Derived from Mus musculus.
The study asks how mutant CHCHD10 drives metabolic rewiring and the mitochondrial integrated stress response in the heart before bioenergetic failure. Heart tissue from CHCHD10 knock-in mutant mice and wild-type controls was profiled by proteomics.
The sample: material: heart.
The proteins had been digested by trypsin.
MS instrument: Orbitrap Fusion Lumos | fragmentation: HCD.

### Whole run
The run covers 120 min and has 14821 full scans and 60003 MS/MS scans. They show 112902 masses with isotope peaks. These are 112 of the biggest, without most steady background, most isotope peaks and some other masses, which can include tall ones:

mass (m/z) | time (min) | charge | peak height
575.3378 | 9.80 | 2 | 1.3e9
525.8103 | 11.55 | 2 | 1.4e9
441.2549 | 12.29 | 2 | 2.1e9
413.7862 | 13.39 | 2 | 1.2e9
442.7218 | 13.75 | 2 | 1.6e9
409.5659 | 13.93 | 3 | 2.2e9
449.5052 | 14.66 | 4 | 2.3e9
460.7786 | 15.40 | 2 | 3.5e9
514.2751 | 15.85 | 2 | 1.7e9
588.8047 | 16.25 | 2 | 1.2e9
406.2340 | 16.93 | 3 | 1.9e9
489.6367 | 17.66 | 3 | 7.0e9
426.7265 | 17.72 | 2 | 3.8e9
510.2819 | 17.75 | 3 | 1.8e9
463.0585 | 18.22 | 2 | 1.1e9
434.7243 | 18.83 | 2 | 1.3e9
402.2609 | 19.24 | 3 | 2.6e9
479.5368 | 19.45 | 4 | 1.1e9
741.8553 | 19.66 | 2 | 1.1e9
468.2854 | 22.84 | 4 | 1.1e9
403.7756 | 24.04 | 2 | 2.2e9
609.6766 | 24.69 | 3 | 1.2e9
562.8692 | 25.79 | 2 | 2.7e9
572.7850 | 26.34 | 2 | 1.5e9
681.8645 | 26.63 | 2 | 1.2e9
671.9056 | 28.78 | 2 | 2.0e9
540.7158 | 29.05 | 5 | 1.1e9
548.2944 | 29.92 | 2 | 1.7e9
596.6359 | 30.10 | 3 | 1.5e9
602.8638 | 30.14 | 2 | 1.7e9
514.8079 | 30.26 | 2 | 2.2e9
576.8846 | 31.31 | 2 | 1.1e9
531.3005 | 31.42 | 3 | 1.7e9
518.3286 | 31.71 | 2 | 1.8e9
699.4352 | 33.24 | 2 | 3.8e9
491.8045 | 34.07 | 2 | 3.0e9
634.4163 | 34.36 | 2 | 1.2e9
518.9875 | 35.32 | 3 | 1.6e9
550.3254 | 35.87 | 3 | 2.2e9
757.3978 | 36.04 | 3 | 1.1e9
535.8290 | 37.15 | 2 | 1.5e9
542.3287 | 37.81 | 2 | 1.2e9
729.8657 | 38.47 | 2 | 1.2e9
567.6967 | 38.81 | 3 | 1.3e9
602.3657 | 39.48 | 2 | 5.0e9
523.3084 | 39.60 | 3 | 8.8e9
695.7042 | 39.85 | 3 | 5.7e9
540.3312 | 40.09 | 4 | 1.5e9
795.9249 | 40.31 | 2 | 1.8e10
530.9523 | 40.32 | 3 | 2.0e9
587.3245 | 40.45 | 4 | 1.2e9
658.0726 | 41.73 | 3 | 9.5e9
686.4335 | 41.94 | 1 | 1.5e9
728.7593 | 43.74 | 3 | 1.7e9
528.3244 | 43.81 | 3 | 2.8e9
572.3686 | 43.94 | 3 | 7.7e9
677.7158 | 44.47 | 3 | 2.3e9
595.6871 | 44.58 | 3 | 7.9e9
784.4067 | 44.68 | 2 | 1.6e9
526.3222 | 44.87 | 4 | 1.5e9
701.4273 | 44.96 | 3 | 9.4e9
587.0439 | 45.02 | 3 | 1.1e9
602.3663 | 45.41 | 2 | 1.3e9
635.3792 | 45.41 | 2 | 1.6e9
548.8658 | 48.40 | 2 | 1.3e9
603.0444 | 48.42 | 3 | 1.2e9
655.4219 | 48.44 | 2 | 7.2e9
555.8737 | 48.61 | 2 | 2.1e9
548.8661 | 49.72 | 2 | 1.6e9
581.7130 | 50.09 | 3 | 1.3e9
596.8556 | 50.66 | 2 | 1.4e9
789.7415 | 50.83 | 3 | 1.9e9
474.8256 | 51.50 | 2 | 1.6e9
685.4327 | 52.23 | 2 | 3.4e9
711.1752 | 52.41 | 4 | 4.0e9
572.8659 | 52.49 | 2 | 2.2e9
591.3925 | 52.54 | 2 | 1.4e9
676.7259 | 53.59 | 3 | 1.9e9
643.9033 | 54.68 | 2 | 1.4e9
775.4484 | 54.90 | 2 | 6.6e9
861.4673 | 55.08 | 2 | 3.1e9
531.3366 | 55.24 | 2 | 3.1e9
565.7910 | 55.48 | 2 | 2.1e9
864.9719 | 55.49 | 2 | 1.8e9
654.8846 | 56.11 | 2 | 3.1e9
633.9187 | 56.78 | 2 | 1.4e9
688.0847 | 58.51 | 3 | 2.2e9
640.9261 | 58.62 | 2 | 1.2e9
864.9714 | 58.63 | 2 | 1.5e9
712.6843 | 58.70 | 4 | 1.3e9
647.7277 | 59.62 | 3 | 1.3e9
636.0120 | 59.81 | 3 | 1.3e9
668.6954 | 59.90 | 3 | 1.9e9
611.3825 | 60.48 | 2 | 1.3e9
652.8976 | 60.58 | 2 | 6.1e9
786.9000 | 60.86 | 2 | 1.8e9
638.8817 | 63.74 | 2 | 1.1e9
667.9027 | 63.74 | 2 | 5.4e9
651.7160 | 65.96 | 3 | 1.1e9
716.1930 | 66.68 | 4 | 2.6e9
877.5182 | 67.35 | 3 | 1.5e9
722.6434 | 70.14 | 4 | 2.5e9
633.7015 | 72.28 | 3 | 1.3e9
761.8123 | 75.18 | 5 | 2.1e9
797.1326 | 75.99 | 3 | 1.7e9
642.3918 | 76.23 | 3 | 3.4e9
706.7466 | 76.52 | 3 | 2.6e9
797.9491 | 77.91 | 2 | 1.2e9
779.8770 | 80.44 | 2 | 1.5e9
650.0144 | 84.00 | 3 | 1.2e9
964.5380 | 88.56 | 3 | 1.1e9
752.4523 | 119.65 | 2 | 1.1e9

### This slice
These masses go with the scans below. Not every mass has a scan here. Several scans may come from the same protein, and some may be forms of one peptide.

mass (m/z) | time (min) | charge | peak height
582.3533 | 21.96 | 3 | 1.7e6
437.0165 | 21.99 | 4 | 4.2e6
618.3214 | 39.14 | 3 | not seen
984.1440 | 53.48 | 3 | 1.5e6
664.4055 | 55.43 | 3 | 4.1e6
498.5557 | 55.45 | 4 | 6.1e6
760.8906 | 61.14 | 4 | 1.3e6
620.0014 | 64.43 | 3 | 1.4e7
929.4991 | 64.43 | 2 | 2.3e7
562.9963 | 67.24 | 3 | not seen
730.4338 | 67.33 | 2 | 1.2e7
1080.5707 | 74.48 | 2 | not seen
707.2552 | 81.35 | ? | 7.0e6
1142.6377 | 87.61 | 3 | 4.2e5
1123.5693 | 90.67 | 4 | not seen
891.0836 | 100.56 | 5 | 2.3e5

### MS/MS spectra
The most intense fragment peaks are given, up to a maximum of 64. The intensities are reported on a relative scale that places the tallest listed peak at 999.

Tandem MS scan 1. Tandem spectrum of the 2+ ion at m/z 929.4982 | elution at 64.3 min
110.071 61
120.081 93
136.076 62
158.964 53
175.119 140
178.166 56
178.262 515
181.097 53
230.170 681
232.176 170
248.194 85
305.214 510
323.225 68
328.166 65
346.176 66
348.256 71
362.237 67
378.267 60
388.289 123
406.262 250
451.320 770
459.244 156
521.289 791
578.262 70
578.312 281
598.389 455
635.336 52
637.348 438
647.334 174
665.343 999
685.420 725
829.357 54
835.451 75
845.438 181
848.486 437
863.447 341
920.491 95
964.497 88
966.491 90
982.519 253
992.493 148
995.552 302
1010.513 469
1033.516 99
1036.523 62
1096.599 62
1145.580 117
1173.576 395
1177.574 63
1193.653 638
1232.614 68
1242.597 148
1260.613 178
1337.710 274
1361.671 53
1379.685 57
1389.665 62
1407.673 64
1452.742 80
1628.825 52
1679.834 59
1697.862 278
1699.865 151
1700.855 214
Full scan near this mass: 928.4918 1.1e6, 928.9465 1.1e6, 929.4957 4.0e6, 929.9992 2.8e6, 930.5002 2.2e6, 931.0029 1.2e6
Annotated peaks: 120.081 = immonium F | 136.076 = immonium Y | 305.214 = tag ion | 328.166 = int. PTF-18 | 346.176 = int. PTF | 378.267 = a1 | 406.262 = b1 | 451.320 = y1 | 521.289 = b2 | 578.312 = b3 | 598.389 = y2 | 637.348 = a4 | 647.334 = b4-18 | 665.343 = b4 | 685.420 = y3 | 835.451 = a6 | 845.438 = b6-18 | 848.486 = y4 | 863.447 = b6 | 920.491 = precursor-18(2+) | 982.519 = a7 | 992.493 = b7-18 | 995.552 = y5 | 1010.513 = b7 | 1096.599 = y6 | 1145.580 = a8 | 1173.576 = b8 | 1193.653 = y7 | 1232.614 = a9 | 1242.597 = b9-18 | 1260.613 = b9 | 1337.710 = y9 | 1379.685 = a10 | 1389.665 = b10-18 | 1407.673 = b10 | 1452.742 = y10
Likeliest peptide: [TMTpro]-TDGSPTFYSFK[TMTpro]
Estimated confidence: 0.99
Other candidates: nothing close

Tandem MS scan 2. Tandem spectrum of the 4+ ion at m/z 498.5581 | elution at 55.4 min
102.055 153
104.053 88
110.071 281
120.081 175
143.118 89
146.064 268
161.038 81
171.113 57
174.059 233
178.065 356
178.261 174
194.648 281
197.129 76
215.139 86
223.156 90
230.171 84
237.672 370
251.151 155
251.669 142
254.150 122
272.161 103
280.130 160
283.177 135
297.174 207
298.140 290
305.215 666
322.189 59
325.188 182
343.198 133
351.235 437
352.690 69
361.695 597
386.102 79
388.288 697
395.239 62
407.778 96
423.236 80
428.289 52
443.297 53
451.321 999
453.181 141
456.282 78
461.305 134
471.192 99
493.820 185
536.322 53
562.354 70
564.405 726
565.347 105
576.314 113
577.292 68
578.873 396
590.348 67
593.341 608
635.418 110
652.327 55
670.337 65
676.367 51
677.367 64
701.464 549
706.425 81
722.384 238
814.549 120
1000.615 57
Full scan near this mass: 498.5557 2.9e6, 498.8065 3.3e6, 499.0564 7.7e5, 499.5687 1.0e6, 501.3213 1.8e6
Annotated peaks: 102.055 = immonium E | 110.071 = immonium H | 143.118 = int. LG-28 | 171.113 = int. LG | 197.129 = int. IT-18 | 215.139 = int. IT | 223.156 = int. LH-28 | 251.151 = int. LH | 254.150 = int. GIT-18 | 272.161 = int. GIT | 297.174 = b2(2+) | 305.215 = tag ion | 322.189 = int. ALH | 343.198 = int. GITA | 351.235 = y3(2+) | 352.690 = b3-18(2+) | 361.695 = b3(2+) | 407.778 = y4(2+) | 423.236 = int. TALH | 443.297 = y5(2+) | 451.321 = y1 | 493.820 = y6(2+) | 562.354 = int. K[TMTpro]E | 564.405 = y2 | 565.347 = a2 | 576.314 = b2-17 | 578.873 = y8(2+) | 593.341 = b2 | 635.418 = y9(2+) | 701.464 = y3 | 722.384 = b3 | 814.549 = y4
Likeliest peptide: C[Carbamidomethyl]K[TMTpro]ELGITALHIK[TMTpro]
Estimated confidence: 0.99
Other candidates: nothing close

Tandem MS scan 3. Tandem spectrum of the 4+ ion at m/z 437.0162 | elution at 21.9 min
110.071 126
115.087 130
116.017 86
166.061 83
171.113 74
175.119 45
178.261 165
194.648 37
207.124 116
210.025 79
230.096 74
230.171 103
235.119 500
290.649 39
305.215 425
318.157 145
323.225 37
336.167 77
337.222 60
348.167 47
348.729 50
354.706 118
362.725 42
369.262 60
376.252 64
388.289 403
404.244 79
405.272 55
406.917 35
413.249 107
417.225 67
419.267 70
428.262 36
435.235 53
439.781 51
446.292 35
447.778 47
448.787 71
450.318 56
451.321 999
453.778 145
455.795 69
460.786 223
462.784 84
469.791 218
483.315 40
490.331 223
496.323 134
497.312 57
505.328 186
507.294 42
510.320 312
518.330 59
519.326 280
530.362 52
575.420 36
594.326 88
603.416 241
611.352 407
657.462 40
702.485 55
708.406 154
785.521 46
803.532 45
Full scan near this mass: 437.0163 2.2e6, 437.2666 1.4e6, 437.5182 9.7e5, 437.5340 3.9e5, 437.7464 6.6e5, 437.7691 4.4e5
Annotated peaks: 110.071 = immonium H | 171.113 = b2 | 207.124 = int. PH-28 | 235.119 = int. PH | 305.215 = tag ion | 318.157 = int. PHT-18 | 336.167 = int. PHT | 354.706 = y3(2+) | 404.244 = y4(2+) | 419.267 = b5(2+) | 435.235 = int. PHTV | 451.321 = y1 | 460.786 = b6-18(2+) | 469.791 = b6(2+) | 490.331 = int. GK[TMTpro] | 510.320 = b7-18(2+) | 519.326 = b7(2+) | 530.362 = int. K[TMTpro]P | 575.420 = a3 | 594.326 = y2-17 | 603.416 = b3 | 611.352 = y2 | 708.406 = y3
Likeliest peptide: IGK[TMTpro]PHTVPC[Carbamidomethyl]K[TMTpro]
Estimated confidence: 0.99
Other candidates: nothing close

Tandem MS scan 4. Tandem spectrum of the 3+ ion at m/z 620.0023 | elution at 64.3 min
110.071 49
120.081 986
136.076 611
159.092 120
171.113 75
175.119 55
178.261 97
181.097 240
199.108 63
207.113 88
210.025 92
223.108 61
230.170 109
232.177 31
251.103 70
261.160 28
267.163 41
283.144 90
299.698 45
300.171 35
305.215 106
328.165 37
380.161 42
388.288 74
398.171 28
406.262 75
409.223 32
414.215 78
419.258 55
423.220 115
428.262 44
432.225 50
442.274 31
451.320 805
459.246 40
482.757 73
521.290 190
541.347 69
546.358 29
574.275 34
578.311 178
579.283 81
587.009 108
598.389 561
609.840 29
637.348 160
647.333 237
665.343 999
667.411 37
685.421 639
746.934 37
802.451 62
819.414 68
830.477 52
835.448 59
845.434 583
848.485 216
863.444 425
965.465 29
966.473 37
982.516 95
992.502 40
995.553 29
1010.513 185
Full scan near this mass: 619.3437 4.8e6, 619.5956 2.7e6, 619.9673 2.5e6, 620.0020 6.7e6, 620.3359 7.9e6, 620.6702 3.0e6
The same neutral mass as scan 1, at another charge and at about the same time. Recurring here: scan 1's b4, b6, b7, y1, y2, y3, y4 and y5.
Annotated peaks: 120.081 = immonium F | 136.076 = immonium Y | 171.113 = int. PT-28 | 181.097 = int. PT-18 | 199.108 = int. PT | 223.108 = int. YS-28 | 251.103 = int. YS | 299.698 = y2(2+) | 305.215 = tag ion | 380.161 = int. FYS-18 | 398.171 = int. FYS | 406.262 = b1 | 451.320 = y1 | 521.290 = b2 | 578.311 = b3 | 598.389 = y2 | 637.348 = a4 | 647.333 = b4-18 | 665.343 = b4 | 667.411 = y3-18 | 685.421 = y3 | 830.477 = y4-18 | 835.448 = a6 | 845.434 = b6-18 | 848.485 = y4 | 863.444 = b6 | 982.516 = a7 | 992.502 = b7-18 | 995.553 = y5 | 1010.513 = b7
Likeliest peptide: [TMTpro]-TDGSPTFYSFK[TMTpro]
Estimated confidence: 0.99
Other candidates: nothing close

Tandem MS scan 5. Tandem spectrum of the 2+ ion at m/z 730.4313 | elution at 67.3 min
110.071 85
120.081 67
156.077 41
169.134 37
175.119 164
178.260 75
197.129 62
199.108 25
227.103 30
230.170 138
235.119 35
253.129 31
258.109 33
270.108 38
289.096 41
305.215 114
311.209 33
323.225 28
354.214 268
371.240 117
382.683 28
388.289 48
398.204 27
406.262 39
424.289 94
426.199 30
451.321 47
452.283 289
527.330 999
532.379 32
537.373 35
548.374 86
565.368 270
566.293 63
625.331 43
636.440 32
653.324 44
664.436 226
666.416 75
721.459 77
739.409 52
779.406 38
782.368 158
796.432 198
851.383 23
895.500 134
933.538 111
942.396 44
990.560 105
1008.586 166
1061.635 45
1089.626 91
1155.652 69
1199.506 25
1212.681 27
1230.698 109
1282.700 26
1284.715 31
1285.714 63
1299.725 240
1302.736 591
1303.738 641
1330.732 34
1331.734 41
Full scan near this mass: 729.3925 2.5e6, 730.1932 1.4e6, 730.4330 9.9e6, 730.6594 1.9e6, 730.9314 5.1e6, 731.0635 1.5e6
Annotated peaks: 120.081 = immonium F | 169.134 = int. VP-28 | 175.119 = y1 | 197.129 = int. VP | 270.108 = int. GPD | 305.215 = tag ion | 354.214 = y3-17 | 371.240 = y3 | 424.289 = a1 | 452.283 = b1 | 527.330 = y5 | 537.373 = a2 | 565.368 = b2 | 625.331 = y6-17 | 636.440 = a3 | 664.436 = b3 | 721.459 = b4 | 739.409 = y7 | 779.406 = y8-17 | 796.432 = y8 | 895.500 = y9 | 933.538 = b6 | 990.560 = b7 | 1008.586 = y10 | 1061.635 = a8 | 1089.626 = b8
Likeliest peptide: [TMTpro]-FLVGPDGVPVR
Estimated confidence: 0.99
Other candidates: nothing close

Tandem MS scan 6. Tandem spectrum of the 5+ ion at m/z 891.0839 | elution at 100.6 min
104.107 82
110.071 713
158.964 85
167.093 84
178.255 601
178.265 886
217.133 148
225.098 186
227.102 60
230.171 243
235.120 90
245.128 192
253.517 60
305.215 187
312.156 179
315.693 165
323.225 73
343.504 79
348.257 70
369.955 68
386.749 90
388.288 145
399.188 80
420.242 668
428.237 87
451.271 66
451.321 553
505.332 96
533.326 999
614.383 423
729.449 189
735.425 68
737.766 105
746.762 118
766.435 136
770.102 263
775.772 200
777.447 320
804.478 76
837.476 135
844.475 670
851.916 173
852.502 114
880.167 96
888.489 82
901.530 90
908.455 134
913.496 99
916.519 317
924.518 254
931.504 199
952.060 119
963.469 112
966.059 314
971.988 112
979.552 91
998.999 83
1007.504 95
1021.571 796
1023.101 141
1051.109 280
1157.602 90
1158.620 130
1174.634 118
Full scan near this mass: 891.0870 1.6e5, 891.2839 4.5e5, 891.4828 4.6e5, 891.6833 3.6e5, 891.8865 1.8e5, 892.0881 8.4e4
Annotated peaks: 110.071 = immonium H | 217.133 = int. PF-28 | 225.098 = int. HS | 227.102 = int. PE | 235.120 = int. HP | 245.128 = int. PF | 305.215 = tag ion | 312.156 = int. PVD | 399.188 = int. PVDS | 420.242 = b1 | 451.321 = y1 | 505.332 = a2 | 533.326 = b2 | 614.383 = y2 | 729.449 = b4 | 746.762 = b15(3+) | 775.772 = b16(3+) | 777.447 = y3 | 804.478 = int. ELK[TMTpro]E | 844.475 = b5 | 901.530 = int. PELK[TMTpro]E | 913.496 = b6-18 | 916.519 = b11(2+) | 924.518 = y4 | 931.504 = b6 | 963.469 = y13-17(2+) | 966.059 = b12(2+) | 971.988 = y13(2+) | 998.999 = y14-17(2+) | 1007.504 = y14(2+) | 1021.571 = y5 | 1051.109 = b14(2+) | 1157.602 = b8 | 1158.620 = y6
Likeliest peptide: [TMTpro]-DIPVDSPELK[TMTpro]EVLGHSIAQLNAENDHPFYYK[TMTpro]
Estimated confidence: 0.99
Other candidates: nothing close

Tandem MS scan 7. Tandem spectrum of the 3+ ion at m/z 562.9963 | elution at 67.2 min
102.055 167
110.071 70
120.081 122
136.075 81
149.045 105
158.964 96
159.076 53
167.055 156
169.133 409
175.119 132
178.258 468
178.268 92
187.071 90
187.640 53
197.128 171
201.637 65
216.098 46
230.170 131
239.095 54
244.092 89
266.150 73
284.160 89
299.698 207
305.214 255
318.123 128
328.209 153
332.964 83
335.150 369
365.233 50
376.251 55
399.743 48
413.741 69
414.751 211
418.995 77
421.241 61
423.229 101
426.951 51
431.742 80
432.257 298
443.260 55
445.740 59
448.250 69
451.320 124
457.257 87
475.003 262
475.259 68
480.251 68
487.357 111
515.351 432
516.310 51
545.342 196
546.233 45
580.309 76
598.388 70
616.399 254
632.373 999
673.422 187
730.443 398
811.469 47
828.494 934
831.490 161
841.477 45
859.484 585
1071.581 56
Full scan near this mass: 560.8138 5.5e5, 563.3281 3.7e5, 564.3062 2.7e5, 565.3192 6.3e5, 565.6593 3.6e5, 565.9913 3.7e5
Annotated peaks: 102.055 = immonium E | 159.076 = int. TG | 169.133 = int. PV-28 | 175.119 = y1 | 187.071 = int. GE | 197.128 = int. PV | 216.098 = int. TGG | 244.092 = int. GGE | 266.150 = int. PVS-18 | 284.160 = int. PVS | 305.214 = tag ion | 414.751 = y8(2+) | 432.257 = y4 | 487.357 = a2 | 515.351 = b2 | 545.342 = y5 | 598.388 = b3-18 | 616.399 = b3 | 632.373 = y6 | 673.422 = b4 | 730.443 = b5 | 811.469 = y8-17 | 828.494 = y8 | 831.490 = a6 | 841.477 = b6-18 | 859.484 = b6 | 1071.581 = y11
Likeliest peptide: [TMTpro]-PLTGGEPVSLGSLR
Estimated confidence: 0.99
Other candidates: nothing close

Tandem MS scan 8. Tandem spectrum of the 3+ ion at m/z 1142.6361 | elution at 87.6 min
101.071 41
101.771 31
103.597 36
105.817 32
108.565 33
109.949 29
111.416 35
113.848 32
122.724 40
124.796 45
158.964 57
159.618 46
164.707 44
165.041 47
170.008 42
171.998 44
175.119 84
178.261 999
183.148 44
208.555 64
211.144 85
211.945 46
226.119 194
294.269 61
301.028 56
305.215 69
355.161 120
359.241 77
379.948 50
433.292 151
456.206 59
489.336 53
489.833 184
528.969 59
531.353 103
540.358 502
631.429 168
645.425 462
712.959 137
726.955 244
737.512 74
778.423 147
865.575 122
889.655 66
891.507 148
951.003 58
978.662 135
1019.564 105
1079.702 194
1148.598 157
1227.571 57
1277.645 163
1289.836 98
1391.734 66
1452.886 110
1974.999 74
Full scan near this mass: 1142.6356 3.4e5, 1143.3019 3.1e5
Annotated peaks: 101.071 = immonium Q | 175.119 = y1 | 183.148 = int. PL-28 | 211.144 = int. PL | 226.119 = int. PQ | 305.215 = tag ion | 355.161 = int. PQE | 359.241 = y3 | 433.292 = b2(2+) | 456.206 = int. PQET | 489.833 = b3(2+) | 531.353 = b4-18(2+) | 540.358 = b4(2+) | 645.425 = b6(2+) | 726.955 = b7(2+) | 737.512 = b1 | 778.423 = y6 | 865.575 = b2 | 891.507 = y7 | 978.662 = b3 | 1019.564 = y8 | 1079.702 = b4 | 1148.598 = y9 | 1277.645 = y10 | 1289.836 = b6 | 1452.886 = b7
Likeliest peptide: [TMTpro]-K[TMTpro]QLTPLYPQETQLEEQLYQQALR
Estimated confidence: 0.99
Other candidates: nothing close

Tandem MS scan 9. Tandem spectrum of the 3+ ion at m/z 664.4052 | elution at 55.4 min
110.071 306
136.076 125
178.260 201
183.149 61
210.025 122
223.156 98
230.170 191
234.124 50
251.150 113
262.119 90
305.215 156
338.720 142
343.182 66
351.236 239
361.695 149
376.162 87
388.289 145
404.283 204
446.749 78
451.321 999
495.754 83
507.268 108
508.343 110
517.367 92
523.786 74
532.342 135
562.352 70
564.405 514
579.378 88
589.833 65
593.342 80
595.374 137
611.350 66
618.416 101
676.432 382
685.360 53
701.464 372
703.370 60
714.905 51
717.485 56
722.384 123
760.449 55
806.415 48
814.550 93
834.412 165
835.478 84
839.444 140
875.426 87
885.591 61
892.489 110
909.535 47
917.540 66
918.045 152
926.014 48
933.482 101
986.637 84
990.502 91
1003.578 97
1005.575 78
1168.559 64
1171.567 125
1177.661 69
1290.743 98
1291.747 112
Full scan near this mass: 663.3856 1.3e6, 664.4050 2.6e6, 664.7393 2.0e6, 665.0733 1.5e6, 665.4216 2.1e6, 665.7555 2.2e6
Same neutral mass as scan 2, in a different charge state and at about the same time. Recurring here: that scan's b2, b3, b3(2+), y1, y2, y3, y3(2+) and y4.
Annotated peaks: 110.071 = immonium H | 223.156 = int. LH-28 | 251.150 = int. LH | 305.215 = tag ion | 351.236 = y3(2+) | 361.695 = b3(2+) | 446.749 = b5(2+) | 451.321 = y1 | 562.352 = int. K[TMTpro]E | 564.405 = y2 | 593.342 = b2 | 701.464 = y3 | 722.384 = b3 | 814.550 = y4 | 885.591 = y5 | 892.489 = b5 | 986.637 = y6 | 1005.575 = b6 | 1177.661 = b8 | 1290.743 = b9 | 1291.747 = b9+i
Likeliest peptide: C[Carbamidomethyl]K[TMTpro]ELGITALHIK[TMTpro]
Estimated confidence: 0.99
Other candidates: nothing close

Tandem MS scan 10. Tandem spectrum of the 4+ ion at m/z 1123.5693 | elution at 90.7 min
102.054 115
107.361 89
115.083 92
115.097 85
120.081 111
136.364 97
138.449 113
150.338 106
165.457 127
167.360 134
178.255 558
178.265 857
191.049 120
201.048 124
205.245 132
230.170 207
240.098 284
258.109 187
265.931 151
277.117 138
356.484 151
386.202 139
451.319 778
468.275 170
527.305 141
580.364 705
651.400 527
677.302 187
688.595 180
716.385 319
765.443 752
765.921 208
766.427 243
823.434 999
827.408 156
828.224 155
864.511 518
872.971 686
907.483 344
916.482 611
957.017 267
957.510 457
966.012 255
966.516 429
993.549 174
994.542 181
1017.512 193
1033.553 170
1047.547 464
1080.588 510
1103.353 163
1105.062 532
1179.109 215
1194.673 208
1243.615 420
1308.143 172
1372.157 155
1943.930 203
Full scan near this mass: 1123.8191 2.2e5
Annotated peaks: 102.054 = immonium E | 120.081 = immonium F | 240.098 = int. EQ-18 | 258.109 = int. EQ | 277.117 = int. FE | 451.319 = y1 | 468.275 = b1 | 580.364 = y2 | 651.400 = y3 | 716.385 = b7(2+) | 765.443 = y4 | 765.921 = b8(2+) | 766.427 = b8(2+)+i | 823.434 = b9(2+) | 827.408 = b4 | 864.511 = y5 | 872.971 = b10(2+) | 907.483 = b11-18(2+) | 916.482 = b11(2+) | 957.017 = b12-18(2+) | 957.510 = b12-17(2+) | 966.012 = b12(2+) | 966.516 = b12(2+)+i | 993.549 = y6 | 1047.547 = b13(2+) | 1080.588 = y7 | 1105.062 = b14(2+) | 1372.157 = b18(2+)
Likeliest peptide: [TMTpro]-YTEEGK[TMTpro]DVDVSVYDFEEEQQEGLLSEVNAEK[TMTpro]
Estimated confidence: 0.99
Other candidates: nothing close

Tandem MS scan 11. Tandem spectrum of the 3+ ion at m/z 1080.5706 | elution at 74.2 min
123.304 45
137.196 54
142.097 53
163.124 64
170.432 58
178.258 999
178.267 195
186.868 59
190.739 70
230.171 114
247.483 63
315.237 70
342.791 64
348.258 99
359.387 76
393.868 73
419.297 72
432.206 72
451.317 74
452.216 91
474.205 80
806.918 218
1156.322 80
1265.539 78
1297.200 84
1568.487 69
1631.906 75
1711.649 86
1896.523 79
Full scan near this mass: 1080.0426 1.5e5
Annotated peaks: nothing assigned
Likeliest peptide: no peptide assigned

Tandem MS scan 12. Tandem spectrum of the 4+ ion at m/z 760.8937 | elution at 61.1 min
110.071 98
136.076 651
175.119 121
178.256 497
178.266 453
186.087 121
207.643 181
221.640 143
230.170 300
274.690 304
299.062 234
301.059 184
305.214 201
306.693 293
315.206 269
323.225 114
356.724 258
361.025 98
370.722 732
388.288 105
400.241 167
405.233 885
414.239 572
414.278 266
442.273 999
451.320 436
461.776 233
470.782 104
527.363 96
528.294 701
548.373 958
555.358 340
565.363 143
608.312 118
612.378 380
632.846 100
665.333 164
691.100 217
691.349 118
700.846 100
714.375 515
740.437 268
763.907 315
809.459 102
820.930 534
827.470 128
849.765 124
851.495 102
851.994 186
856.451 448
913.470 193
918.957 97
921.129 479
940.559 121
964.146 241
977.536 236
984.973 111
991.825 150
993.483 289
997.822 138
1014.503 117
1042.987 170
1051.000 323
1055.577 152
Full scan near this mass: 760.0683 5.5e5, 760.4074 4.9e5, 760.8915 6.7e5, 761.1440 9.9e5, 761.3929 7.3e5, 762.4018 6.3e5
Annotated peaks: 110.071 = immonium H | 136.076 = immonium Y | 186.087 = int. GQ | 221.640 = b1(2+) | 305.214 = tag ion | 306.693 = b3(2+) | 370.722 = b4(2+) | 405.233 = b5-18(2+) | 414.239 = b5(2+) | 414.278 = a1 | 442.273 = b1 | 451.320 = y1 | 461.776 = b6-18(2+) | 470.782 = b6(2+) | 527.363 = a2 | 528.294 = b7(2+) | 555.358 = b2 | 565.363 = y2 | 608.312 = b8(2+) | 612.378 = b3 | 632.846 = y7(2+) | 665.333 = b9(2+) | 700.846 = b10(2+) | 714.375 = y8(2+) | 740.437 = b4 | 763.907 = y9(2+) | 809.459 = b5-18 | 820.930 = y10(2+) | 827.470 = b5 | 856.451 = y11(2+) | 913.470 = y12(2+) | 940.559 = b6 | 977.536 = y5 | 984.973 = y13-17(2+) | 993.483 = y13(2+) | 1051.000 = y14(2+) | 1055.577 = b7
Likeliest peptide: [TMTpro]-HLGQSLDC[Carbamidomethyl]NANVYMRPWENK[TMTpro]
Estimated confidence: 0.99
Other candidates: nothing close

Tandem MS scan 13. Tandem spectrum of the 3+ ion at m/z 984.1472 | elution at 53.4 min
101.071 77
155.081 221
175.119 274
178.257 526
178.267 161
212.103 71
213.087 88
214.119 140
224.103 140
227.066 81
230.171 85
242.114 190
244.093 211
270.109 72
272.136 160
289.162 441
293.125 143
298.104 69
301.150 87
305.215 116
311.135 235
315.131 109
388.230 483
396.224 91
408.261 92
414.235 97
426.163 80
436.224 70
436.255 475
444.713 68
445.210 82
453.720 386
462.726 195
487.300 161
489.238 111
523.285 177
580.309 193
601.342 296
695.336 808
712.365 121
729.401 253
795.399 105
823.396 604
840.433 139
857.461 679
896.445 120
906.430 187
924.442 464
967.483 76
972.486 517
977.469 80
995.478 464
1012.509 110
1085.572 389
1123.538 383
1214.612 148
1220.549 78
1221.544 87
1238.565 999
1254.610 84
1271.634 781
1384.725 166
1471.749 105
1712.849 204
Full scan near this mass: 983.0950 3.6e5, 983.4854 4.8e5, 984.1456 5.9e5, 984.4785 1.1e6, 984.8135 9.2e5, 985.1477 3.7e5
Annotated peaks: 101.071 = immonium Q | 155.081 = int. PG | 175.119 = y1 | 213.087 = int. DP | 214.119 = int. NV | 224.103 = int. PGS-18 | 242.114 = int. PGS | 244.093 = int. DQ | 270.109 = int. DPG | 272.136 = y2-17 | 289.162 = y2 | 301.150 = int. QTA | 305.215 = tag ion | 315.131 = int. AQD | 388.230 = y3 | 408.261 = a1 | 436.255 = b1 | 487.300 = y4 | 523.285 = b2 | 580.309 = b3 | 601.342 = y5 | 695.336 = b4 | 729.401 = y6 | 795.399 = a5 | 823.396 = b5 | 840.433 = y7-17 | 857.461 = y7 | 896.445 = a6 | 906.430 = b6-18 | 924.442 = b6 | 967.483 = a7 | 972.486 = y8 | 977.469 = b7-18 | 995.478 = b7 | 1085.572 = y9 | 1123.538 = b8 | 1214.612 = y10 | 1220.549 = b9-18 | 1221.544 = b9-17 | 1238.565 = b9 | 1254.610 = y11-17 | 1271.634 = y11 | 1384.725 = y12 | 1471.749 = y13 | 1712.849 = y16
Likeliest peptide: [TMTpro]-MSGDQTAQDPGSSLGELDQQNVVNR
Estimated confidence: 0.99
Other candidates: nothing close

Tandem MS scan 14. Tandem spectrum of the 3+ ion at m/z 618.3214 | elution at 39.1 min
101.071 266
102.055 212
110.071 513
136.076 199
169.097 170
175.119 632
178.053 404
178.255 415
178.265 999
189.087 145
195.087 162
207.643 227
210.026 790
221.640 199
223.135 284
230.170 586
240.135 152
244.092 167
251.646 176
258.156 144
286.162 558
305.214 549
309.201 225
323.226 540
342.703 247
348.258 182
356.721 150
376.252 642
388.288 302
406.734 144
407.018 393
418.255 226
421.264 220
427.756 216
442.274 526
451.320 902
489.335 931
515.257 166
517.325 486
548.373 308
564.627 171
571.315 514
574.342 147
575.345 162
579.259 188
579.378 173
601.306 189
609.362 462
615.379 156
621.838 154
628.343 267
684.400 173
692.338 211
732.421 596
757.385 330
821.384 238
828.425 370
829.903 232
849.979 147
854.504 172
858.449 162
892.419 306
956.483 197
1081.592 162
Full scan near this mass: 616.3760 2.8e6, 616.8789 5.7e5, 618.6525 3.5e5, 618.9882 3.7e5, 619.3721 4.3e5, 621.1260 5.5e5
Annotated peaks: 101.071 = immonium Q | 102.055 = immonium E | 175.119 = y1 | 258.156 = y2-64 | 305.214 = tag ion | 348.258 = a1 | 376.252 = b1 | 489.335 = b2 | 515.257 = y4-64 | 579.259 = y4 | 628.343 = y5-64 | 692.338 = y5 | 732.421 = b4 | 757.385 = y6-64 | 821.384 = y6 | 828.425 = y7-64 | 892.419 = y7 | 956.483 = y8-64
Likeliest peptide: [TMTpro]-ALQDTQAEIQEM[Oxidation]R
Estimated confidence: 0.99
Other candidates: nothing close

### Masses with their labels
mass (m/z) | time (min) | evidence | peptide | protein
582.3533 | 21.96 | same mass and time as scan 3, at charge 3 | IGK[TMTpro]PHTVPC[Carbamidomethyl]K[TMTpro] | Rps2
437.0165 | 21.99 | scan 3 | IGK[TMTpro]PHTVPC[Carbamidomethyl]K[TMTpro] | Rps2
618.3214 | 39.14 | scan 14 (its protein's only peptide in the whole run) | [TMTpro]-ALQDTQAEIQEM[Oxidation]R | Sync (rests on one peptide)
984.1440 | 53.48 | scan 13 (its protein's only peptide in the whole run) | [TMTpro]-MSGDQTAQDPGSSLGELDQQNVVNR | Plin5 (rests on one peptide)
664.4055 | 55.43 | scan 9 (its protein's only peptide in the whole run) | C[Carbamidomethyl]K[TMTpro]ELGITALHIK[TMTpro] | Rps14 (rests on one peptide)
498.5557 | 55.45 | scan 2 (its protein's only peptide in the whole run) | C[Carbamidomethyl]K[TMTpro]ELGITALHIK[TMTpro] | Rps14 (rests on one peptide)
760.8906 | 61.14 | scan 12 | [TMTpro]-HLGQSLDC[Carbamidomethyl]NANVYMRPWENK[TMTpro] | Kng1
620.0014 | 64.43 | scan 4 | [TMTpro]-TDGSPTFYSFK[TMTpro] | Kng1
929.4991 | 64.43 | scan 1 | [TMTpro]-TDGSPTFYSFK[TMTpro] | Kng1
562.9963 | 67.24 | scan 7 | [TMTpro]-PLTGGEPVSLGSLR | Gpx1
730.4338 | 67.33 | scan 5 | [TMTpro]-FLVGPDGVPVR | Gpx1
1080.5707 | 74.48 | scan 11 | not assigned | -
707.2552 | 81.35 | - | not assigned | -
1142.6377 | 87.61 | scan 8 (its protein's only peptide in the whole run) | [TMTpro]-K[TMTpro]QLTPLYPQETQLEEQLYQQALR | Sars2 (rests on one peptide)
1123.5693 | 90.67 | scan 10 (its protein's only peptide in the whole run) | [TMTpro]-YTEEGK[TMTpro]DVDVSVYDFEEEQQEGLLSEVNAEK[TMTpro] | Ctcf (rests on one peptide)
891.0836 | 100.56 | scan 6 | [TMTpro]-DIPVDSPELK[TMTpro]EVLGHSIAQLNAENDHPFYYK[TMTpro] | Kng1

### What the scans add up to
- Scans 1, 4, 6 and 12: 3 peptides of Kininogen-1 (Kng1, O08677). These scans cover residues 65-75, 269-299 and 343-362 of its 661 residues.
- Scans 5 and 7: 2 peptides of Glutathione peroxidase 1 (Gpx1, P11352). These scans cover residues 21-34 and 165-175 of its 201 residues.